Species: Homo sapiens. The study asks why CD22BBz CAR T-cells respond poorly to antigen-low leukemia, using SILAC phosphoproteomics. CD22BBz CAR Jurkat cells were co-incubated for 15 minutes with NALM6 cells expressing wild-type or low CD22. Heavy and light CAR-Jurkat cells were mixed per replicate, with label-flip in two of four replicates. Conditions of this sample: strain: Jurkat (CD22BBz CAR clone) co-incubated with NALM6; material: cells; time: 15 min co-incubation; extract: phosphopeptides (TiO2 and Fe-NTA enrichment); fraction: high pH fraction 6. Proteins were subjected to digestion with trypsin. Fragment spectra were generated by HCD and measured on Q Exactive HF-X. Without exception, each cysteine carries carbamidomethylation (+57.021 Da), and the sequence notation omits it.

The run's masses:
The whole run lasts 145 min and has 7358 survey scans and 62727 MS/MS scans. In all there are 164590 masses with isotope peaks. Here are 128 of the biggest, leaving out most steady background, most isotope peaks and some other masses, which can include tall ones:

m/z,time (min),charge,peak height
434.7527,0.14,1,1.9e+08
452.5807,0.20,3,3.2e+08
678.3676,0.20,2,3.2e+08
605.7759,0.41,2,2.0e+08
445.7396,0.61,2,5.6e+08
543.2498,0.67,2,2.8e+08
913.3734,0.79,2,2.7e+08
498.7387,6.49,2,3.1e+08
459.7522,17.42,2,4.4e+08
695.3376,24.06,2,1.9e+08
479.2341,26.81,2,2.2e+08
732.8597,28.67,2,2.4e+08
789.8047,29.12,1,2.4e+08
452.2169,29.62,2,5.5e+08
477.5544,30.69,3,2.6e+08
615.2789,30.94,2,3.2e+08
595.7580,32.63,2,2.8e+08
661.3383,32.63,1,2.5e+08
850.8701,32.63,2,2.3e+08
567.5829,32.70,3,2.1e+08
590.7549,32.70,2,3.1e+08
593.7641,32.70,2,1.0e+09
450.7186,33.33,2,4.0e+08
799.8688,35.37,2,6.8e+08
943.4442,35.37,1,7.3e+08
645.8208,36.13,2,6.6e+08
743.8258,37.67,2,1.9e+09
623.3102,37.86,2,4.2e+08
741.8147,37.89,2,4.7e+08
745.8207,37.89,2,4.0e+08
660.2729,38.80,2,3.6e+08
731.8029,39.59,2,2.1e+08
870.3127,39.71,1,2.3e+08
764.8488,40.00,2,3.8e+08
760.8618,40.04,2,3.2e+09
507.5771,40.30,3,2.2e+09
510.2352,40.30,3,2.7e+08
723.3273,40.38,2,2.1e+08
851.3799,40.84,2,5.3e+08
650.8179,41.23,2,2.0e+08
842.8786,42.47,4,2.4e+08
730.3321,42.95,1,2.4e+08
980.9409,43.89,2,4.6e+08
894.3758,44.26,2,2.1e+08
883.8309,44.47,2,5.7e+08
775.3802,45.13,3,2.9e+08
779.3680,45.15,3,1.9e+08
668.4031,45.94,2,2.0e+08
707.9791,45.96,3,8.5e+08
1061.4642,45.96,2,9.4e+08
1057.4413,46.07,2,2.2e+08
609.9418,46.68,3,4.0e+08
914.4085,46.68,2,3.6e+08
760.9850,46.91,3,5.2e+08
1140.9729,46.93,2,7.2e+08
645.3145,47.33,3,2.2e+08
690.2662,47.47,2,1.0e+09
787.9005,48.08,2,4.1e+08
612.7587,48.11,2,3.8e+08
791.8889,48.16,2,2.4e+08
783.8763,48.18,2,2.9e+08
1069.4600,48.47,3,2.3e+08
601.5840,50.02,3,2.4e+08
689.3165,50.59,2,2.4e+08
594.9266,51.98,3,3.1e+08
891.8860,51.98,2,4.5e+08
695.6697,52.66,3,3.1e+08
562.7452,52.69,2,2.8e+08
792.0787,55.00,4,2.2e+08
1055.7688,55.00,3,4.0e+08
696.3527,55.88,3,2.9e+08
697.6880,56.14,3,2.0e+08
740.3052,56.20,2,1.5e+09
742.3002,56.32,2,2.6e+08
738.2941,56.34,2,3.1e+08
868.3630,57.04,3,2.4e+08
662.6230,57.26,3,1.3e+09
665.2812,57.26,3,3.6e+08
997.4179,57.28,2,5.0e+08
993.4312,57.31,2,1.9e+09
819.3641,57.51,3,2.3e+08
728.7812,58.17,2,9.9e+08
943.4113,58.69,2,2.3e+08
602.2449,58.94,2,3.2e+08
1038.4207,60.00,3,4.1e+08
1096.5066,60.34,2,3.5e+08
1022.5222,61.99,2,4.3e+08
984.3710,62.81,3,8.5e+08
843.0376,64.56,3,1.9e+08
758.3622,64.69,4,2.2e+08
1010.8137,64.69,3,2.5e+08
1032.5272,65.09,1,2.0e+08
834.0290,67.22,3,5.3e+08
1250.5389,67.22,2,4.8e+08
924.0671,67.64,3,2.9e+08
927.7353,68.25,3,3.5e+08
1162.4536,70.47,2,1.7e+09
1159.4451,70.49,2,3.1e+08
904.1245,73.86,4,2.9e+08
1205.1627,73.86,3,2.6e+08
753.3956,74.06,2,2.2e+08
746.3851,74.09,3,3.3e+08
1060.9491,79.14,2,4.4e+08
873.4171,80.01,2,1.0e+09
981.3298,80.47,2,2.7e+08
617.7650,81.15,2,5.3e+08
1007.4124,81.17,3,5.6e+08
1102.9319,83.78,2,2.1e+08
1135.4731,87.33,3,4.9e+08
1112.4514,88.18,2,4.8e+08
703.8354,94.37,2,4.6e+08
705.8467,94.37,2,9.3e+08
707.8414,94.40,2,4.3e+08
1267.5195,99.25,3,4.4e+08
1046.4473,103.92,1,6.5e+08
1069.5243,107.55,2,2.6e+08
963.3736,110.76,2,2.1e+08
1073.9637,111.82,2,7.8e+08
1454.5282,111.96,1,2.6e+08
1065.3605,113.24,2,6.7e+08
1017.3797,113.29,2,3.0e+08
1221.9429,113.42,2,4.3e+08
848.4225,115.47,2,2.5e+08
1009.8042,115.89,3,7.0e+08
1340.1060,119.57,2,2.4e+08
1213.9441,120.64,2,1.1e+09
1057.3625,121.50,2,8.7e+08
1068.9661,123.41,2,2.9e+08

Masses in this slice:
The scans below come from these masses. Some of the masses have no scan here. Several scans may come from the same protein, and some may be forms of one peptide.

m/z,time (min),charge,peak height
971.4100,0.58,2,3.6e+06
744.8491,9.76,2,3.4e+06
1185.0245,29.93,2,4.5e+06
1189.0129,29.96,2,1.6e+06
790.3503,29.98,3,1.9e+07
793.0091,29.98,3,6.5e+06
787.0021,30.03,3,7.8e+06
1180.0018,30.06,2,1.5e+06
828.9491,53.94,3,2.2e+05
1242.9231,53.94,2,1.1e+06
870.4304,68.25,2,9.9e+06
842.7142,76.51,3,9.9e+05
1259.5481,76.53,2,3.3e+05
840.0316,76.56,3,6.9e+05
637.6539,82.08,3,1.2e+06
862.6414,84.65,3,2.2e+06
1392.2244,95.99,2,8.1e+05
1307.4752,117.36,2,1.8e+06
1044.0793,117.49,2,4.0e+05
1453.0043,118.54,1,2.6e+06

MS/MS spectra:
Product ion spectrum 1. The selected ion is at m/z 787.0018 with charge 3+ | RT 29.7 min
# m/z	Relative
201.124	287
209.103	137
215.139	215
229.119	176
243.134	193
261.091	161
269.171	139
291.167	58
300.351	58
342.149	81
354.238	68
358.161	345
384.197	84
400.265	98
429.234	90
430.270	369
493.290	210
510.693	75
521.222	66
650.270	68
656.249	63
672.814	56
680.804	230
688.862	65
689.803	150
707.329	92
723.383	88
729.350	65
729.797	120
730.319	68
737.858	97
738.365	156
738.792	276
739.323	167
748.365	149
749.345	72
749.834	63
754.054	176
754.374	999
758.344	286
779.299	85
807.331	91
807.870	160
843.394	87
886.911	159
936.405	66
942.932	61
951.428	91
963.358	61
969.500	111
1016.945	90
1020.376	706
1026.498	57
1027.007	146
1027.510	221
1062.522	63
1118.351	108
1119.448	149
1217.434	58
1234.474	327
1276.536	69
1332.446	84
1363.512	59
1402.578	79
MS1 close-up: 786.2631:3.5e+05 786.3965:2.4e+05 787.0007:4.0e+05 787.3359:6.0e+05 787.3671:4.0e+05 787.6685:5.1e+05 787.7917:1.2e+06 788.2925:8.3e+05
Suggested sequence: EVMESAVGNSSGSGQNEES[Phospho]PRK (prob. 0.85)
Annotation:
201.12	a2
229.12	b2
342.15	b3-18
400.27	y3
672.81	y13-98(2+)
758.34	y15-98(2+)
807.33	y15(2+)
807.87	y16-98(2+)
843.39	y17-98(2+)
886.91	y18-98(2+)
951.43	y19-98(2+)
1016.95	y20-98(2+)
1026.50	y9-98
1402.58	b15-18

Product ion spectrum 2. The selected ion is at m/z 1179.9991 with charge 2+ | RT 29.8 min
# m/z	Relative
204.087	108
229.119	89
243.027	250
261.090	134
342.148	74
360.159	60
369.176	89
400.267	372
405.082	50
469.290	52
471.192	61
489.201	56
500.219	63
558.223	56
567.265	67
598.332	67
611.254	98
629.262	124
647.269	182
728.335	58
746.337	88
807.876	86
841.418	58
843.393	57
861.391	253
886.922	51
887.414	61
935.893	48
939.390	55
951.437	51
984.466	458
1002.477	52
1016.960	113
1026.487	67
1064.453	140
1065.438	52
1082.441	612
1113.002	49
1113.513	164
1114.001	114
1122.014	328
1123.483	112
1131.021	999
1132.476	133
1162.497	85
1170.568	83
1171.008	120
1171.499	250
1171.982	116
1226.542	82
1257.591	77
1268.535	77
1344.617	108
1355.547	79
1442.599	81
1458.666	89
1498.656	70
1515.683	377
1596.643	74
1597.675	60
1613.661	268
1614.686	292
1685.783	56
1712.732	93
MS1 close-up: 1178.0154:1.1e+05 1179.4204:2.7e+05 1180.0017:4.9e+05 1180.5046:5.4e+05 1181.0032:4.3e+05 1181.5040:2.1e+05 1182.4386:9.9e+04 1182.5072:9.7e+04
Suggested sequence: EVMESAVGNSSGSGQNEES[Phospho]PRK (prob. 0.99)
Annotation:
229.12	b2
261.09	int ME
342.15	b3-18
360.16	b3
400.27	y3
469.29	y4-98
471.19	b4-18
489.20	b4
558.22	b5-18
567.27	y4
598.33	y5-98
629.26	b6-18
647.27	b6
728.34	b7-18
746.34	b7
807.88	y16-98(2+)
841.42	y7-98
843.39	y17-98(2+)
886.92	y18-98(2+)
935.89	y18(2+)
939.39	y7
951.44	y19-98(2+)
1016.96	y20-98(2+)
1026.49	y9-98
1113.51	y10-98
1131.02	parent-98(2+)
1170.57	y11-98
1171.01	parent-18(2+)
1171.50	parent-17(2+)
1257.59	y12-98
1268.54	y11
1344.62	y13-98
1355.55	y12
1442.60	y13
1458.67	y14-98
1515.68	y15-98
1596.64	y15-17
1613.66	y15
1685.78	y17-98
1712.73	y16

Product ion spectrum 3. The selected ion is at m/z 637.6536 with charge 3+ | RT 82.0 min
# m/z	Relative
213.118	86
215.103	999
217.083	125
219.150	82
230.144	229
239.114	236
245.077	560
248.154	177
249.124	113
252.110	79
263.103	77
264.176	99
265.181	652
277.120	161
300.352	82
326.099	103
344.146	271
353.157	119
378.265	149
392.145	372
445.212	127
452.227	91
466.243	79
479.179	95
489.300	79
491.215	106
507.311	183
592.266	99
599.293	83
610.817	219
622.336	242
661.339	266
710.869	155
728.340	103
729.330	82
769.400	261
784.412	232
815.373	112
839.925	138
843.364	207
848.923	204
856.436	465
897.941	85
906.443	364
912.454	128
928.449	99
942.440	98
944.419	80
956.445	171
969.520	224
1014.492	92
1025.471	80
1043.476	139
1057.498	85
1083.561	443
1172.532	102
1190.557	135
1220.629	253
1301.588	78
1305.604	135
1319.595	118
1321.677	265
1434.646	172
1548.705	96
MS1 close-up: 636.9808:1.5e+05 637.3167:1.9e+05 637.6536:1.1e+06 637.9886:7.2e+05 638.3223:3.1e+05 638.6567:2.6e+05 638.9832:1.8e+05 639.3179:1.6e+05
Suggested sequence: VDEFVTHNLSFDEINK[Label:2H(4)] (prob. 0.99)
Annotation:
215.10	b2
217.08	int DE-28
239.11	int TH
245.08	int DE
248.15	y2-17
249.12	int EF-28
252.11	int HN
263.10	int FD
265.18	y2
277.12	int EF
344.15	b3
353.16	int THN
378.27	y3
392.15	int DEF
452.23	int VTHN
466.24	int THNL
479.18	int SFDE
489.30	y4-18
491.22	b4
507.31	y4
610.82	y10(2+)
622.34	y5
661.34	y11(2+)
710.87	y12(2+)
769.40	y6
784.41	y13(2+)
815.37	b14-17(2+)
839.93	y14-18(2+)
848.92	y14(2+)
856.44	y7
897.94	y15-17(2+)
906.44	y15(2+)
942.44	b8
969.52	y8
1083.56	y9
1220.63	y10
1321.68	y11

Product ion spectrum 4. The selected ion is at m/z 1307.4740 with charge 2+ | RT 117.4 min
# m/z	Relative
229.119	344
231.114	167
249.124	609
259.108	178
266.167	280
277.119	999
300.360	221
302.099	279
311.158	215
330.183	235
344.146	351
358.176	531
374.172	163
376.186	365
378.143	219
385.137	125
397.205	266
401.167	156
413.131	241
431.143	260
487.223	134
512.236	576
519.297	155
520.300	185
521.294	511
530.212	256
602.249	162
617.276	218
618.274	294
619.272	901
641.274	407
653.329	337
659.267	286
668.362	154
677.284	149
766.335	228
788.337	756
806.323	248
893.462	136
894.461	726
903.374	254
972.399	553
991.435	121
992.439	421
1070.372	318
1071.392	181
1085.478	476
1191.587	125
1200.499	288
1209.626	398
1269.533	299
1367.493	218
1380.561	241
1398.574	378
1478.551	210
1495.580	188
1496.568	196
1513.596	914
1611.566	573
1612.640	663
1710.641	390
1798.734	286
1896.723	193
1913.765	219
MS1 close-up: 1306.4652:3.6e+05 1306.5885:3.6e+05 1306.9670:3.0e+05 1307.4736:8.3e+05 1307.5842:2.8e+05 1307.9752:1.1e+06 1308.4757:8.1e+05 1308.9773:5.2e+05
Suggested sequence: EFVEDGEVDES[Phospho]DIS[Phospho]DFEDMDK[Label:2H(4)] (prob. 0.99)
Annotation:
229.12	int VE
249.12	a2
259.11	b2-18
266.17	y2
277.12	b2
302.10	int EDG
344.15	int VED
358.18	b3-18
376.19	b3
397.21	y3
401.17	int VEDG
431.14	int EDGE
487.22	b4-18
512.24	y4
602.25	b5-18
641.27	y5
659.27	b6-18
677.28	b6
788.34	y6
806.32	b7
903.37	y7
972.40	y8-98
1070.37	y8
1085.48	y9-98
1200.50	y10-98
1367.49	y11-98
1496.57	y12-98
1611.57	y13-98
1710.64	y14-98
1896.72	y16-98

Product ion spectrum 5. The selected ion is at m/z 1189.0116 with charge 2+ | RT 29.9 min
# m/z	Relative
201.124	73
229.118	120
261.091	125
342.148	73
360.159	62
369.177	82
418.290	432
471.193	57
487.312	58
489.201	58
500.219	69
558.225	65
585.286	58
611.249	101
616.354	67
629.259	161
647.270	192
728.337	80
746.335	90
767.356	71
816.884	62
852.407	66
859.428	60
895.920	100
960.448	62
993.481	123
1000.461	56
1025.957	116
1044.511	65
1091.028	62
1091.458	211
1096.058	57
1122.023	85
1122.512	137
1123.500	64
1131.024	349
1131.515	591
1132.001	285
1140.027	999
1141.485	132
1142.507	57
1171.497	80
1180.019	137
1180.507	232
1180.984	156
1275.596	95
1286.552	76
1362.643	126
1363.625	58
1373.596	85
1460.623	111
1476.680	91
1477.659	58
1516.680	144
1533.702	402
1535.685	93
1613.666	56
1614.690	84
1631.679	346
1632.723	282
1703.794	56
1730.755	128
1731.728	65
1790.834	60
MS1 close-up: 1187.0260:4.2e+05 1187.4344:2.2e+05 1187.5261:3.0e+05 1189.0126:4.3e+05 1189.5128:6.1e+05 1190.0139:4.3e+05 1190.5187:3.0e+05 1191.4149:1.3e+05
Suggested sequence: EVM[Oxidation]ES[Phospho]AVGNSSGSGQNEESPRK picked at isotope +2 (prob. 0.90)
Annotation:
201.12	a2
229.12	b2
616.35	y5
767.36	y15(2+)
816.88	y16(2+)
852.41	y17(2+)
859.43	y7
1044.51	y9
1123.50	y21(2+)
1275.60	y12
1362.64	y13
1476.68	y14
1516.68	y15-17
1533.70	y15
1703.79	y17

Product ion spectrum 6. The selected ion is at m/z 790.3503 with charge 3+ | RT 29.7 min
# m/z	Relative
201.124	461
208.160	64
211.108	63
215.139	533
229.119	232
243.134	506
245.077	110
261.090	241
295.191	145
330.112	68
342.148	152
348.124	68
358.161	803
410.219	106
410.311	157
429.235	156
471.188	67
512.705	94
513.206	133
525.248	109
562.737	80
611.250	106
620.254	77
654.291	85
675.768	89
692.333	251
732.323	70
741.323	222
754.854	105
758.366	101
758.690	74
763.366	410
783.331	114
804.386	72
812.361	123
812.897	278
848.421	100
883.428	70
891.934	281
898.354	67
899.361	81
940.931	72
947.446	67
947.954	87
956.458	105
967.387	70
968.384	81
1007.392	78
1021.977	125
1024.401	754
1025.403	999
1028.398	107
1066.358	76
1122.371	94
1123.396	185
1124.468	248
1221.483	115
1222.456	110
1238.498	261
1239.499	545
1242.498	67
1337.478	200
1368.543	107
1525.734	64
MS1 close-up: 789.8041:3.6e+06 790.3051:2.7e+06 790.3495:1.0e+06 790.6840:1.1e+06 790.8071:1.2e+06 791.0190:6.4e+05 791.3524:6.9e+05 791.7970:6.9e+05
Against scan 2, this peptide measures about 10.05 Da heavier. Recurring here: scan 2's b2. Shifted by that mass, divided by the ion's charge: scan 2's y3 to 410.31, y18(2+) to 940.93.
Suggested sequence: EVMESAVGNSSGSGQNEES[Phospho]PR[Label:13C(6)]K[Label:2H(4)] (prob. 0.85)
Annotation:
201.12	a2
211.11	b2-18
229.12	b2
330.11	int MES-18
342.15	b3-18
348.12	int MES
410.31	y3
471.19	b4-18
763.37	y15-98(2+)
812.36	y15(2+)
812.90	y16-98(2+)
848.42	y17-98(2+)
891.93	y18-98(2+)
940.93	y18(2+)
956.46	y19-98(2+)
1021.98	y20-98(2+)
1525.73	y15-98

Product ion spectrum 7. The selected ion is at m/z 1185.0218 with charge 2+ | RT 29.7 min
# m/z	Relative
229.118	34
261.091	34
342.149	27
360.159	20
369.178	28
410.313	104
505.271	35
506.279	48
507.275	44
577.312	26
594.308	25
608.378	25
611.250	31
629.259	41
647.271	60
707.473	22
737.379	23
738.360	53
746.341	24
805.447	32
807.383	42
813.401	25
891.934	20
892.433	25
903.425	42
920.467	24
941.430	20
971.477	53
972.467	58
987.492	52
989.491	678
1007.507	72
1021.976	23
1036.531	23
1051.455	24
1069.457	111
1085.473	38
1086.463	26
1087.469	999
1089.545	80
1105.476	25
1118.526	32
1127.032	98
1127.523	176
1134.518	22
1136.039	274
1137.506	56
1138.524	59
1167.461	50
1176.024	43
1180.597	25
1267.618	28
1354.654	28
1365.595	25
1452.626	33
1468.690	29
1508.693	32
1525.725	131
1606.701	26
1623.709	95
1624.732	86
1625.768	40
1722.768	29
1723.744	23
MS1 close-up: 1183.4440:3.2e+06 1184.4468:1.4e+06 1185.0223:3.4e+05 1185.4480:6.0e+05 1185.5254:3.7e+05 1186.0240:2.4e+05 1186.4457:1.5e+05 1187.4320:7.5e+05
Against scan 2, this peptide measures about 10.05 Da heavier. Shared peaks include scan 2's b2, b3, b6 and b7. Shifted by that mass: that scan's y3 to 410.31, y4 to 577.31, y12 to 1365.60, y13 to 1452.63, y15 to 1623.71.
Suggested sequence: EVMESAVGNSSGSGQNEES[Phospho]PR[Label:13C(6)]K[Label:2H(4)] (prob. 0.99)
Annotation:
229.12	b2
342.15	b3-18
360.16	b3
410.31	y3
577.31	y4
608.38	y5-98
629.26	b6-18
647.27	b6
746.34	b7
891.93	y18-98(2+)
892.43	y18-98(2+)+i
1021.98	y20-98(2+)
1134.52	y9
1136.04	parent-98(2+)
1176.02	parent-18(2+)
1180.60	y11-98
1267.62	y12-98
1354.65	y13-98
1365.60	y12
1452.63	y13
1468.69	y14-98
1525.73	y15-98
1623.71	y15
1722.77	y16

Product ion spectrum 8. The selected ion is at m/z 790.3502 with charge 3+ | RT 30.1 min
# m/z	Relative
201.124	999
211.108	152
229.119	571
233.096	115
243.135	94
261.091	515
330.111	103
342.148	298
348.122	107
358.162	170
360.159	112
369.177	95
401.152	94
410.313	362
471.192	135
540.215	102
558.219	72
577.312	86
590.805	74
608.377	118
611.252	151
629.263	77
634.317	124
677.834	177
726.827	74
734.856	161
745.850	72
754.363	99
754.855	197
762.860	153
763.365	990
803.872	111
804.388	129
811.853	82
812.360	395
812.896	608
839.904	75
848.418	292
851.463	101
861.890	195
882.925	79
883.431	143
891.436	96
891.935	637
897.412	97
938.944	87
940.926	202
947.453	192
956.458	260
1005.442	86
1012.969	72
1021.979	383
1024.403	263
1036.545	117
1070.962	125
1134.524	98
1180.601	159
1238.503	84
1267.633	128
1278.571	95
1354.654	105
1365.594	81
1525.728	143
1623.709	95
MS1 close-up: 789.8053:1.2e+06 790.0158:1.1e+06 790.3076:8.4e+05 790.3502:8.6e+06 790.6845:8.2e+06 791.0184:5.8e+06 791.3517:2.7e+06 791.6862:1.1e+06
Same neutral mass as scan 7, at another charge and at about the same time. Recurring here: scan 7's b2, b3, y3, y4, y9, y12 and y15.
Suggested sequence: EVMESAVGNSSGSGQNEES[Phospho]PR[Label:13C(6)]K[Label:2H(4)] (prob. 0.99)
Annotation:
201.12	a2
211.11	b2-18
229.12	b2
233.10	int ME-28
261.09	int ME
330.11	int MES-18
342.15	b3-18
348.12	int MES
360.16	b3
410.31	y3
471.19	b4-18
558.22	b5-18
577.31	y4
590.81	y11-98(2+)
608.38	y5-98
629.26	b6-18
634.32	y12-98(2+)
677.83	y13-98(2+)
726.83	y13(2+)
734.86	y14-98(2+)
763.37	y15-98(2+)
812.36	y15(2+)
812.90	y16-98(2+)
848.42	y17-98(2+)
851.46	y7-98
861.89	y16(2+)
891.94	y18-98(2+)
897.41	y17(2+)
940.93	y18(2+)
956.46	y19-98(2+)
1005.44	y19(2+)
1021.98	y20-98(2+)
1036.55	y9-98
1070.96	y20(2+)
1134.52	y9
1180.60	y11-98
1267.63	y12-98
1278.57	y11
1354.65	y13-98
1365.59	y12
1525.73	y15-98
1623.71	y15

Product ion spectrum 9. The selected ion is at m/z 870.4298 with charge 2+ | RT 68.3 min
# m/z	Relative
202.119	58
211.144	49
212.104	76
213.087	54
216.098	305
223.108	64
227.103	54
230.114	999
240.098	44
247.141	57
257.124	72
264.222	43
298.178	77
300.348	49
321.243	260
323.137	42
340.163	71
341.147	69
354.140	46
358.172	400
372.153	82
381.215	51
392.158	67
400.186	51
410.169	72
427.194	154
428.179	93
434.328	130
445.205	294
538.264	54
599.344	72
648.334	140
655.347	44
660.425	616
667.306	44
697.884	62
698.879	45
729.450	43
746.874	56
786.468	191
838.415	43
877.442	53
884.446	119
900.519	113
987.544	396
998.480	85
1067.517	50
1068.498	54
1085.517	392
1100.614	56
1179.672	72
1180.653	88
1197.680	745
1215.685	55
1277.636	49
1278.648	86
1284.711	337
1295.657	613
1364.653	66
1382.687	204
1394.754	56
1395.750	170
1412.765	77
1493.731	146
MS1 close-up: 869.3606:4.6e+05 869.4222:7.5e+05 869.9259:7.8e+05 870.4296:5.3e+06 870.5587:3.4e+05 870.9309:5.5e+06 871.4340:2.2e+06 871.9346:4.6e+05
Suggested sequence: TQQSPISNGS[Phospho]PELGIK[Label:2H(4)] (prob. 0.99)
Annotation:
202.12	a2
211.14	int PI
212.10	b2-18
213.09	b2-17
216.10	int QS
227.10	int PE
230.11	b2
257.12	int QQ
264.22	y2
298.18	int SPI
321.24	y3
340.16	b3-18
341.15	b3-17
358.17	b3
427.19	b4-18
428.18	b4-17
434.33	y4
445.21	b4
599.34	y12-98(2+)
648.33	y12(2+)
655.35	b6
660.43	y6
729.45	y7-98
746.87	y14-18(2+)
786.47	y8-98
838.42	b8-18
884.45	y8
900.52	y9-98
987.54	y10-98
998.48	y9
1067.52	y10-18
1068.50	y10-17
1085.52	y10
1197.68	y12-98
1277.64	y12-18
1284.71	y13-98
1295.66	y12
1382.69	y13
1412.77	y14-98
1493.73	y14-17

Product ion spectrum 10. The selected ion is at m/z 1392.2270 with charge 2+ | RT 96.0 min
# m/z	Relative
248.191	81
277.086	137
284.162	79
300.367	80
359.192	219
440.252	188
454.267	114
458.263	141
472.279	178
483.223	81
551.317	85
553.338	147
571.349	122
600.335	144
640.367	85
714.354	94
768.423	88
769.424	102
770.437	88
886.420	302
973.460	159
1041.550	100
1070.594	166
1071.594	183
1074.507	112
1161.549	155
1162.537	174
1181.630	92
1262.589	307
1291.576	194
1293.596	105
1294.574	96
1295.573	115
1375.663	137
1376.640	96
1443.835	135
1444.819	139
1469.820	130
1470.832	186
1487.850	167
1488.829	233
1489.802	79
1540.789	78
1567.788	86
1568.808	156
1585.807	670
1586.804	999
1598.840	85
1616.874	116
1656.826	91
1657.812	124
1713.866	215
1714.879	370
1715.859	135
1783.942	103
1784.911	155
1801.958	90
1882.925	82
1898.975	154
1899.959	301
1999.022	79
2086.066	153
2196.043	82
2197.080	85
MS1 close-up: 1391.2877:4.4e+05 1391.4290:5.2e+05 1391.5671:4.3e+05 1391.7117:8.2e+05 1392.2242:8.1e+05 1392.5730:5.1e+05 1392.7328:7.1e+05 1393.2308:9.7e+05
Suggested sequence: ISTVAVQSVNAGAPLITSTSPTTATS[Phospho]PK[Label:2H(4)] (prob. 0.75); or ISTVAVQSVNAGAPLITSTSPTTAT[Phospho]SPK[Label:2H(4)] (prob. 0.10); or ISTVAVQSVNAGAPLITSTSPTT[Phospho]ATSPK[Label:2H(4)] (prob. 0.05)
Same sequence; the site is what is uncertain.
Annotation, assuming the first:
248.19	y2
284.16	b3-18
359.19	int STVA
454.27	b5-18
472.28	b5
553.34	b6-18
571.35	b6
768.42	b8-18
769.42	b8-17
886.42	y8
973.46	y9
1070.59	b11
1071.59	b11+i
1074.51	y10
1161.55	y11
1181.63	b13-17
1262.59	y12
1375.66	y13
1487.85	y15-98
1567.79	y15-18
1568.81	y15-17
1585.81	y15
1586.80	y15+i
1656.83	y16
1713.87	y17
1714.88	y17+i
1784.91	y18
1898.98	y19

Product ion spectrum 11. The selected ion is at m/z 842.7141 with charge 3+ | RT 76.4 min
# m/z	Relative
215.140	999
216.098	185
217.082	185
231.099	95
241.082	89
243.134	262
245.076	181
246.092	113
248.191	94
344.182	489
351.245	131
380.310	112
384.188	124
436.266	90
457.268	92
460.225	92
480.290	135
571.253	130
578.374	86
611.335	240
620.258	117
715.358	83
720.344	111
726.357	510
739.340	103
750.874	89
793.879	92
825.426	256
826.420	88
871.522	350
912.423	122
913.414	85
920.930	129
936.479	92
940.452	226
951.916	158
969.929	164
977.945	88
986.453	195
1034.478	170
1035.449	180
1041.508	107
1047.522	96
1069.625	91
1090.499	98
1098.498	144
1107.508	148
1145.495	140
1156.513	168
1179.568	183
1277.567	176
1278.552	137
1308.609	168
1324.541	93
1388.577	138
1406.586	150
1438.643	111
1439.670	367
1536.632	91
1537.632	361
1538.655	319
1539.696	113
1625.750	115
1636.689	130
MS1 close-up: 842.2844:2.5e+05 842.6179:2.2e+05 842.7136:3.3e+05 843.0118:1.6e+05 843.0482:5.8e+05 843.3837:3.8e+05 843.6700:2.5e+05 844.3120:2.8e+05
Suggested sequence: TIELMNTSVMEDQNEDES[Phospho]PK[Label:2H(4)]K[Label:2H(4)] (prob. 0.99)
Annotation:
215.14	b2
216.10	int NT
217.08	int ED-28
243.13	int IE
245.08	int ED
246.09	int MN
344.18	b3
380.31	y3
457.27	b4
460.23	int LMNT
578.37	y5-98
720.34	y12-98(2+)
920.93	y16-98(2+)
936.48	y8-98
969.93	y16(2+)
986.45	y17-98(2+)
1034.48	y8
1035.45	y17(2+)
1107.51	y19-98(2+)
1145.50	y9-17
1156.51	y19(2+)
1179.57	y10-98
1277.57	y10
1308.61	y11-98
1388.58	y11-18
1406.59	y11
1439.67	y12-98
1537.63	y12
1625.75	y14-98
1636.69	y13

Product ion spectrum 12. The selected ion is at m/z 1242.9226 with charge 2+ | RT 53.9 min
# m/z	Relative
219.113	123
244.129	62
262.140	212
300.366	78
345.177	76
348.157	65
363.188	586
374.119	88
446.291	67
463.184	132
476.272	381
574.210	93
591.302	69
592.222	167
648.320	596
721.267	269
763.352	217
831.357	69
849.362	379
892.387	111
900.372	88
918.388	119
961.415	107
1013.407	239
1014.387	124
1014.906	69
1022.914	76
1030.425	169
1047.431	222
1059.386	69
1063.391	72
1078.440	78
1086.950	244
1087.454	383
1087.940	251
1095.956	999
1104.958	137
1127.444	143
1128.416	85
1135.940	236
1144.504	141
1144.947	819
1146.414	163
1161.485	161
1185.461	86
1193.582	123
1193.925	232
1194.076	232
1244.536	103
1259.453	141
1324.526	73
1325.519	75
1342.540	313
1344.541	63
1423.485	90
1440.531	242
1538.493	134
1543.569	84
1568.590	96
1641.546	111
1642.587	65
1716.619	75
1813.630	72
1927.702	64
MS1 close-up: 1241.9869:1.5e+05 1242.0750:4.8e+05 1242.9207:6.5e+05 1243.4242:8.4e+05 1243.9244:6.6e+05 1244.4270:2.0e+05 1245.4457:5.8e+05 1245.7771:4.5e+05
Suggested sequence: FAEDEEKS[Phospho]ENS[Phospho]S[Phospho]EDGDITDK (prob. 0.98)
Annotation:
219.11	b2
244.13	y2-18
262.14	y2
345.18	y3-18
348.16	b3
363.19	y3
374.12	int EDE
463.18	b4
476.27	y4
574.21	b5-18
591.30	y5
592.22	b5
648.32	y6
721.27	b6
763.35	y7
831.36	b7-18
849.36	b7
892.39	y8
918.39	b8-98
961.42	y9-98
1047.43	b9-98
1059.39	y9
1128.42	y10-98
1161.49	b10-98
1193.93	parent-98(2+)
1259.45	b10
1538.49	y13-98

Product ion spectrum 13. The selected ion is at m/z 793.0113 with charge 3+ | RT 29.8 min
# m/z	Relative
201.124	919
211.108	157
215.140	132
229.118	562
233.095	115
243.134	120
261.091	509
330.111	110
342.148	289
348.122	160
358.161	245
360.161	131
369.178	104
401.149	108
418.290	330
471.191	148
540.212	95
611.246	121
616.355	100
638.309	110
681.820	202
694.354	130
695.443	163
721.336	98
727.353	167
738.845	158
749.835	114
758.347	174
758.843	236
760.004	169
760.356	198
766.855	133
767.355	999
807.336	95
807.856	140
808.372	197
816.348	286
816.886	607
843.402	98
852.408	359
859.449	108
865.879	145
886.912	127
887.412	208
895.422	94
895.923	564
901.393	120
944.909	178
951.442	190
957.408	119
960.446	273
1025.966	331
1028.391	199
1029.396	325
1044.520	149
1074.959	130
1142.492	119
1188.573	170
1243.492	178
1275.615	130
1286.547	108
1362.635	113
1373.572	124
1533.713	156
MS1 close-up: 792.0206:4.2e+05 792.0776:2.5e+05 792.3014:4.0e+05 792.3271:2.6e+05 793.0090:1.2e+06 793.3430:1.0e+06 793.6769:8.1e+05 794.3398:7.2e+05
Suggested sequence: EVM[Oxidation]ES[Phospho]AVGNSSGSGQNEESPRK picked at isotope +2 (prob. 0.90)
Annotation:
201.12	a2
211.11	b2-18
229.12	b2
616.36	y5
638.31	y12(2+)
681.82	y13(2+)
738.85	y14(2+)
758.35	y15-18(2+)
758.84	y15-17(2+)
767.36	y15(2+)
808.37	y16-17(2+)
816.89	y16(2+)
843.40	y17-18(2+)
852.41	y17(2+)
859.45	y7
886.91	y18-98(2+)
887.41	y18-98(2+)+i
951.44	y19-98(2+)
1044.52	y9
1188.57	y11
1275.62	y12
1362.64	y13
1533.71	y15

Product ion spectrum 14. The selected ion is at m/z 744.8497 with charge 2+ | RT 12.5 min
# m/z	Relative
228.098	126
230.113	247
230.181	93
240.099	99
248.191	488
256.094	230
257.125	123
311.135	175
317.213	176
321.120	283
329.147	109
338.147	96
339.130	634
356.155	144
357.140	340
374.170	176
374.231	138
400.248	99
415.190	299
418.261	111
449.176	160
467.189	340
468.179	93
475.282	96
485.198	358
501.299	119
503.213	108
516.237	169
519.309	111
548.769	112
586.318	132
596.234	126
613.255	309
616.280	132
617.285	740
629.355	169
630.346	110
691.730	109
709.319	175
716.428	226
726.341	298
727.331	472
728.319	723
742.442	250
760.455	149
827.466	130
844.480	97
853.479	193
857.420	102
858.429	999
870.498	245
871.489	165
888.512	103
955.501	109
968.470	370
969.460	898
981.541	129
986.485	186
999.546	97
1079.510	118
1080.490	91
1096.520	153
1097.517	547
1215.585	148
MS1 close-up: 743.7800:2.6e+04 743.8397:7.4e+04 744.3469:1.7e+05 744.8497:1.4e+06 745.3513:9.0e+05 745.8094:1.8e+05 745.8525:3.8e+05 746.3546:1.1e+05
Suggested sequence: EGSTQQLQTTS[Phospho]PK[Label:2H(4)] (prob. 0.99)
Annotation:
230.11	int TQ
230.18	y2-18
248.19	y2
256.09	b3-18
257.13	int QQ
317.21	y3-98
357.14	b4-18
374.17	int GSTQ
415.19	y3
418.26	y4-98
485.20	b5-18
503.21	b5
516.24	y4
519.31	y5-98
548.77	y9-18(2+)
613.26	b6-18
617.29	y5
726.34	b7-18
727.33	b7-17
728.32	y6-17
760.46	y7-98
858.43	y7
888.51	y8-98
968.47	y8-18
969.46	y8-17
986.49	y8
1097.52	y9-17
1215.59	y10

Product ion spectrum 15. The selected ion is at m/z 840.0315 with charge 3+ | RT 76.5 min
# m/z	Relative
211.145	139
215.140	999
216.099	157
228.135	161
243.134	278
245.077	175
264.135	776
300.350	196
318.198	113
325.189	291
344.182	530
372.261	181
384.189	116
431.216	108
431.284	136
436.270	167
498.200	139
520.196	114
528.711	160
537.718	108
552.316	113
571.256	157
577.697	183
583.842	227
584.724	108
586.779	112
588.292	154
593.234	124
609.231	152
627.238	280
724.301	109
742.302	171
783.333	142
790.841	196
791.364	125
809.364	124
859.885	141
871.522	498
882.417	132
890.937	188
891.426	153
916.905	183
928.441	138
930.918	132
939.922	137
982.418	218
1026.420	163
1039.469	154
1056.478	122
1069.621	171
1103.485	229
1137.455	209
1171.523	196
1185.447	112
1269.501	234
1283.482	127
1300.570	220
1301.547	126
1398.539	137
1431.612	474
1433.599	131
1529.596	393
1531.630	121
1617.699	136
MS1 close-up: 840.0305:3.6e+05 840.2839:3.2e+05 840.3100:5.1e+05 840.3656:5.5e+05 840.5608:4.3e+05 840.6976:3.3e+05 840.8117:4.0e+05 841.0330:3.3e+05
Relative to scan 11, the neutral mass is about 8.05 Da lighter. Shared peaks include that scan's b2 and b3. Shifted by that mass: scan 11's y3 to 372.26, y8 to 1026.42, y10 to 1269.50, y11 to 1398.54, y12 to 1529.60.
Suggested sequence: TIELMNTSVMEDQNEDES[Phospho]PKK (prob. 0.99)
Annotation:
215.14	b2
216.10	int NT
243.13	int IE
245.08	int ED
344.18	b3
372.26	y3
783.33	y6
809.36	y14-98(2+)
859.89	y15-98(2+)
916.91	y16-98(2+)
928.44	y8-98
982.42	y17-98(2+)
1026.42	y8
1103.49	y19-98(2+)
1137.46	y9-17
1171.52	y10-98
1269.50	y10
1300.57	y11-98
1398.54	y11
1431.61	y12-98
1529.60	y12
1617.70	y14-98

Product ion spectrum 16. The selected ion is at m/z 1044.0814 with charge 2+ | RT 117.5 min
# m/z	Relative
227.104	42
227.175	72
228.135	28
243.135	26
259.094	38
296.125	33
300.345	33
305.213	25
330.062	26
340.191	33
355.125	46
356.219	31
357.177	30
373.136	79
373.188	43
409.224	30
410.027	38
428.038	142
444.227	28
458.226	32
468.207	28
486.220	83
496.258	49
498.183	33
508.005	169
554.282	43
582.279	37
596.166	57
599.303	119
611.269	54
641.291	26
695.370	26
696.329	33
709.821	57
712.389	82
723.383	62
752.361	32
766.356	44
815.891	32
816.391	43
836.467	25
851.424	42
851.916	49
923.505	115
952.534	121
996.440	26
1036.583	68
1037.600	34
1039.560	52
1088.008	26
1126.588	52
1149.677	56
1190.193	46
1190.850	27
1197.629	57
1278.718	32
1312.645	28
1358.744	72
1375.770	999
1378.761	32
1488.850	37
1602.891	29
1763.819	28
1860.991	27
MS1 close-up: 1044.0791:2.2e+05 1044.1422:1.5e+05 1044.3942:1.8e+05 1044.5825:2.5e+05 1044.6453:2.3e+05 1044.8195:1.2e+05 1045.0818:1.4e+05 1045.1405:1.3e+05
Suggested sequence: IIEENIPELLSLNLSNNR[Label:13C(6)] (prob. 0.99)
Annotation:
227.10	int PE
227.18	b2
228.14	int NI
243.14	int IE
259.09	int EE
355.13	int EEN-18
356.22	b3
357.18	int ENI
373.14	int EEN
409.22	y3
486.22	int IEEN
496.26	y4
582.28	b5-17
599.30	b5
695.37	b6-17
712.39	b6
723.38	y6
836.47	y7
923.51	y8
1036.58	y9
1149.68	y10
1278.72	y11
1358.74	y12-17
1375.77	y12
1488.85	y13
1602.89	y14
1860.99	y16

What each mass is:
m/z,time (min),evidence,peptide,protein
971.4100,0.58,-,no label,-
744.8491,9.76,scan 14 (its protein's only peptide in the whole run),EGSTQQLQTTS[Phospho]PK[Label:2H(4)],RBM26 (rests on one peptide)
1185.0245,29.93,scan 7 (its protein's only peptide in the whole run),EVMESAVGNSSGSGQNEES[Phospho]PR[Label:13C(6)]K[Label:2H(4)],FBXO28 (rests on one peptide)
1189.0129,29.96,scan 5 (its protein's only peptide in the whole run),EVM[Oxidation]ES[Phospho]AVGNSSGSGQNEESPRK picked at isotope +2,FBXO28 (rests on one peptide)
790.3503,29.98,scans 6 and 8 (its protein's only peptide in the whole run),EVMESAVGNSSGSGQNEES[Phospho]PR[Label:13C(6)]K[Label:2H(4)],FBXO28 (rests on one peptide)
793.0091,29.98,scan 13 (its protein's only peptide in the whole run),EVM[Oxidation]ES[Phospho]AVGNSSGSGQNEESPRK picked at isotope +2,FBXO28 (rests on one peptide)
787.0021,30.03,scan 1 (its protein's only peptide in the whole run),EVMESAVGNSSGSGQNEES[Phospho]PRK,FBXO28 (rests on one peptide)
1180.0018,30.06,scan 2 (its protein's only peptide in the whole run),EVMESAVGNSSGSGQNEES[Phospho]PRK,FBXO28 (rests on one peptide)
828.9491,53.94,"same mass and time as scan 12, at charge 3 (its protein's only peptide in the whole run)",FAEDEEKS[Phospho]ENS[Phospho]S[Phospho]EDGDITDK,NOM1 (rests on one peptide)
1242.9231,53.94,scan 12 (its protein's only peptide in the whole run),FAEDEEKS[Phospho]ENS[Phospho]S[Phospho]EDGDITDK,NOM1 (rests on one peptide)
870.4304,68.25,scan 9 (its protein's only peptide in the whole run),TQQSPISNGS[Phospho]PELGIK[Label:2H(4)],ELF2 (rests on one peptide)
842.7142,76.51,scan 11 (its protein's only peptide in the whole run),TIELMNTSVMEDQNEDES[Phospho]PK[Label:2H(4)]K[Label:2H(4)],FBXW11 (rests on one peptide)
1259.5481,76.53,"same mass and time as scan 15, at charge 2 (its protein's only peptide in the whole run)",TIELMNTSVMEDQNEDES[Phospho]PKK,FBXW11 (rests on one peptide)
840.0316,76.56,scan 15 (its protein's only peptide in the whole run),TIELMNTSVMEDQNEDES[Phospho]PKK,FBXW11 (rests on one peptide)
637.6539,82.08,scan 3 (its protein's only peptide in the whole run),VDEFVTHNLSFDEINK[Label:2H(4)],ADH5 (rests on one peptide)
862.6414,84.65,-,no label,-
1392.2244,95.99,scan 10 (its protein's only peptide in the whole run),ISTVAVQSVNAGAPLITSTSPTTATS[Phospho]PK[Label:2H(4)] (site uncertain),ELF2 (rests on one peptide)
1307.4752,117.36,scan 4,EFVEDGEVDES[Phospho]DIS[Phospho]DFEDMDK[Label:2H(4)],MAK16
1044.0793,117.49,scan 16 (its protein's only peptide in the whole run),IIEENIPELLSLNLSNNR[Label:13C(6)],NXF1 (rests on one peptide)
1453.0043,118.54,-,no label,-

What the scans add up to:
- Scans 9 and 10: 2 peptides of ETS-related transcription factor Elf-2 (ELF2, Q15723). These scans cover residues 182-197 and 405-432 of its 593 residues.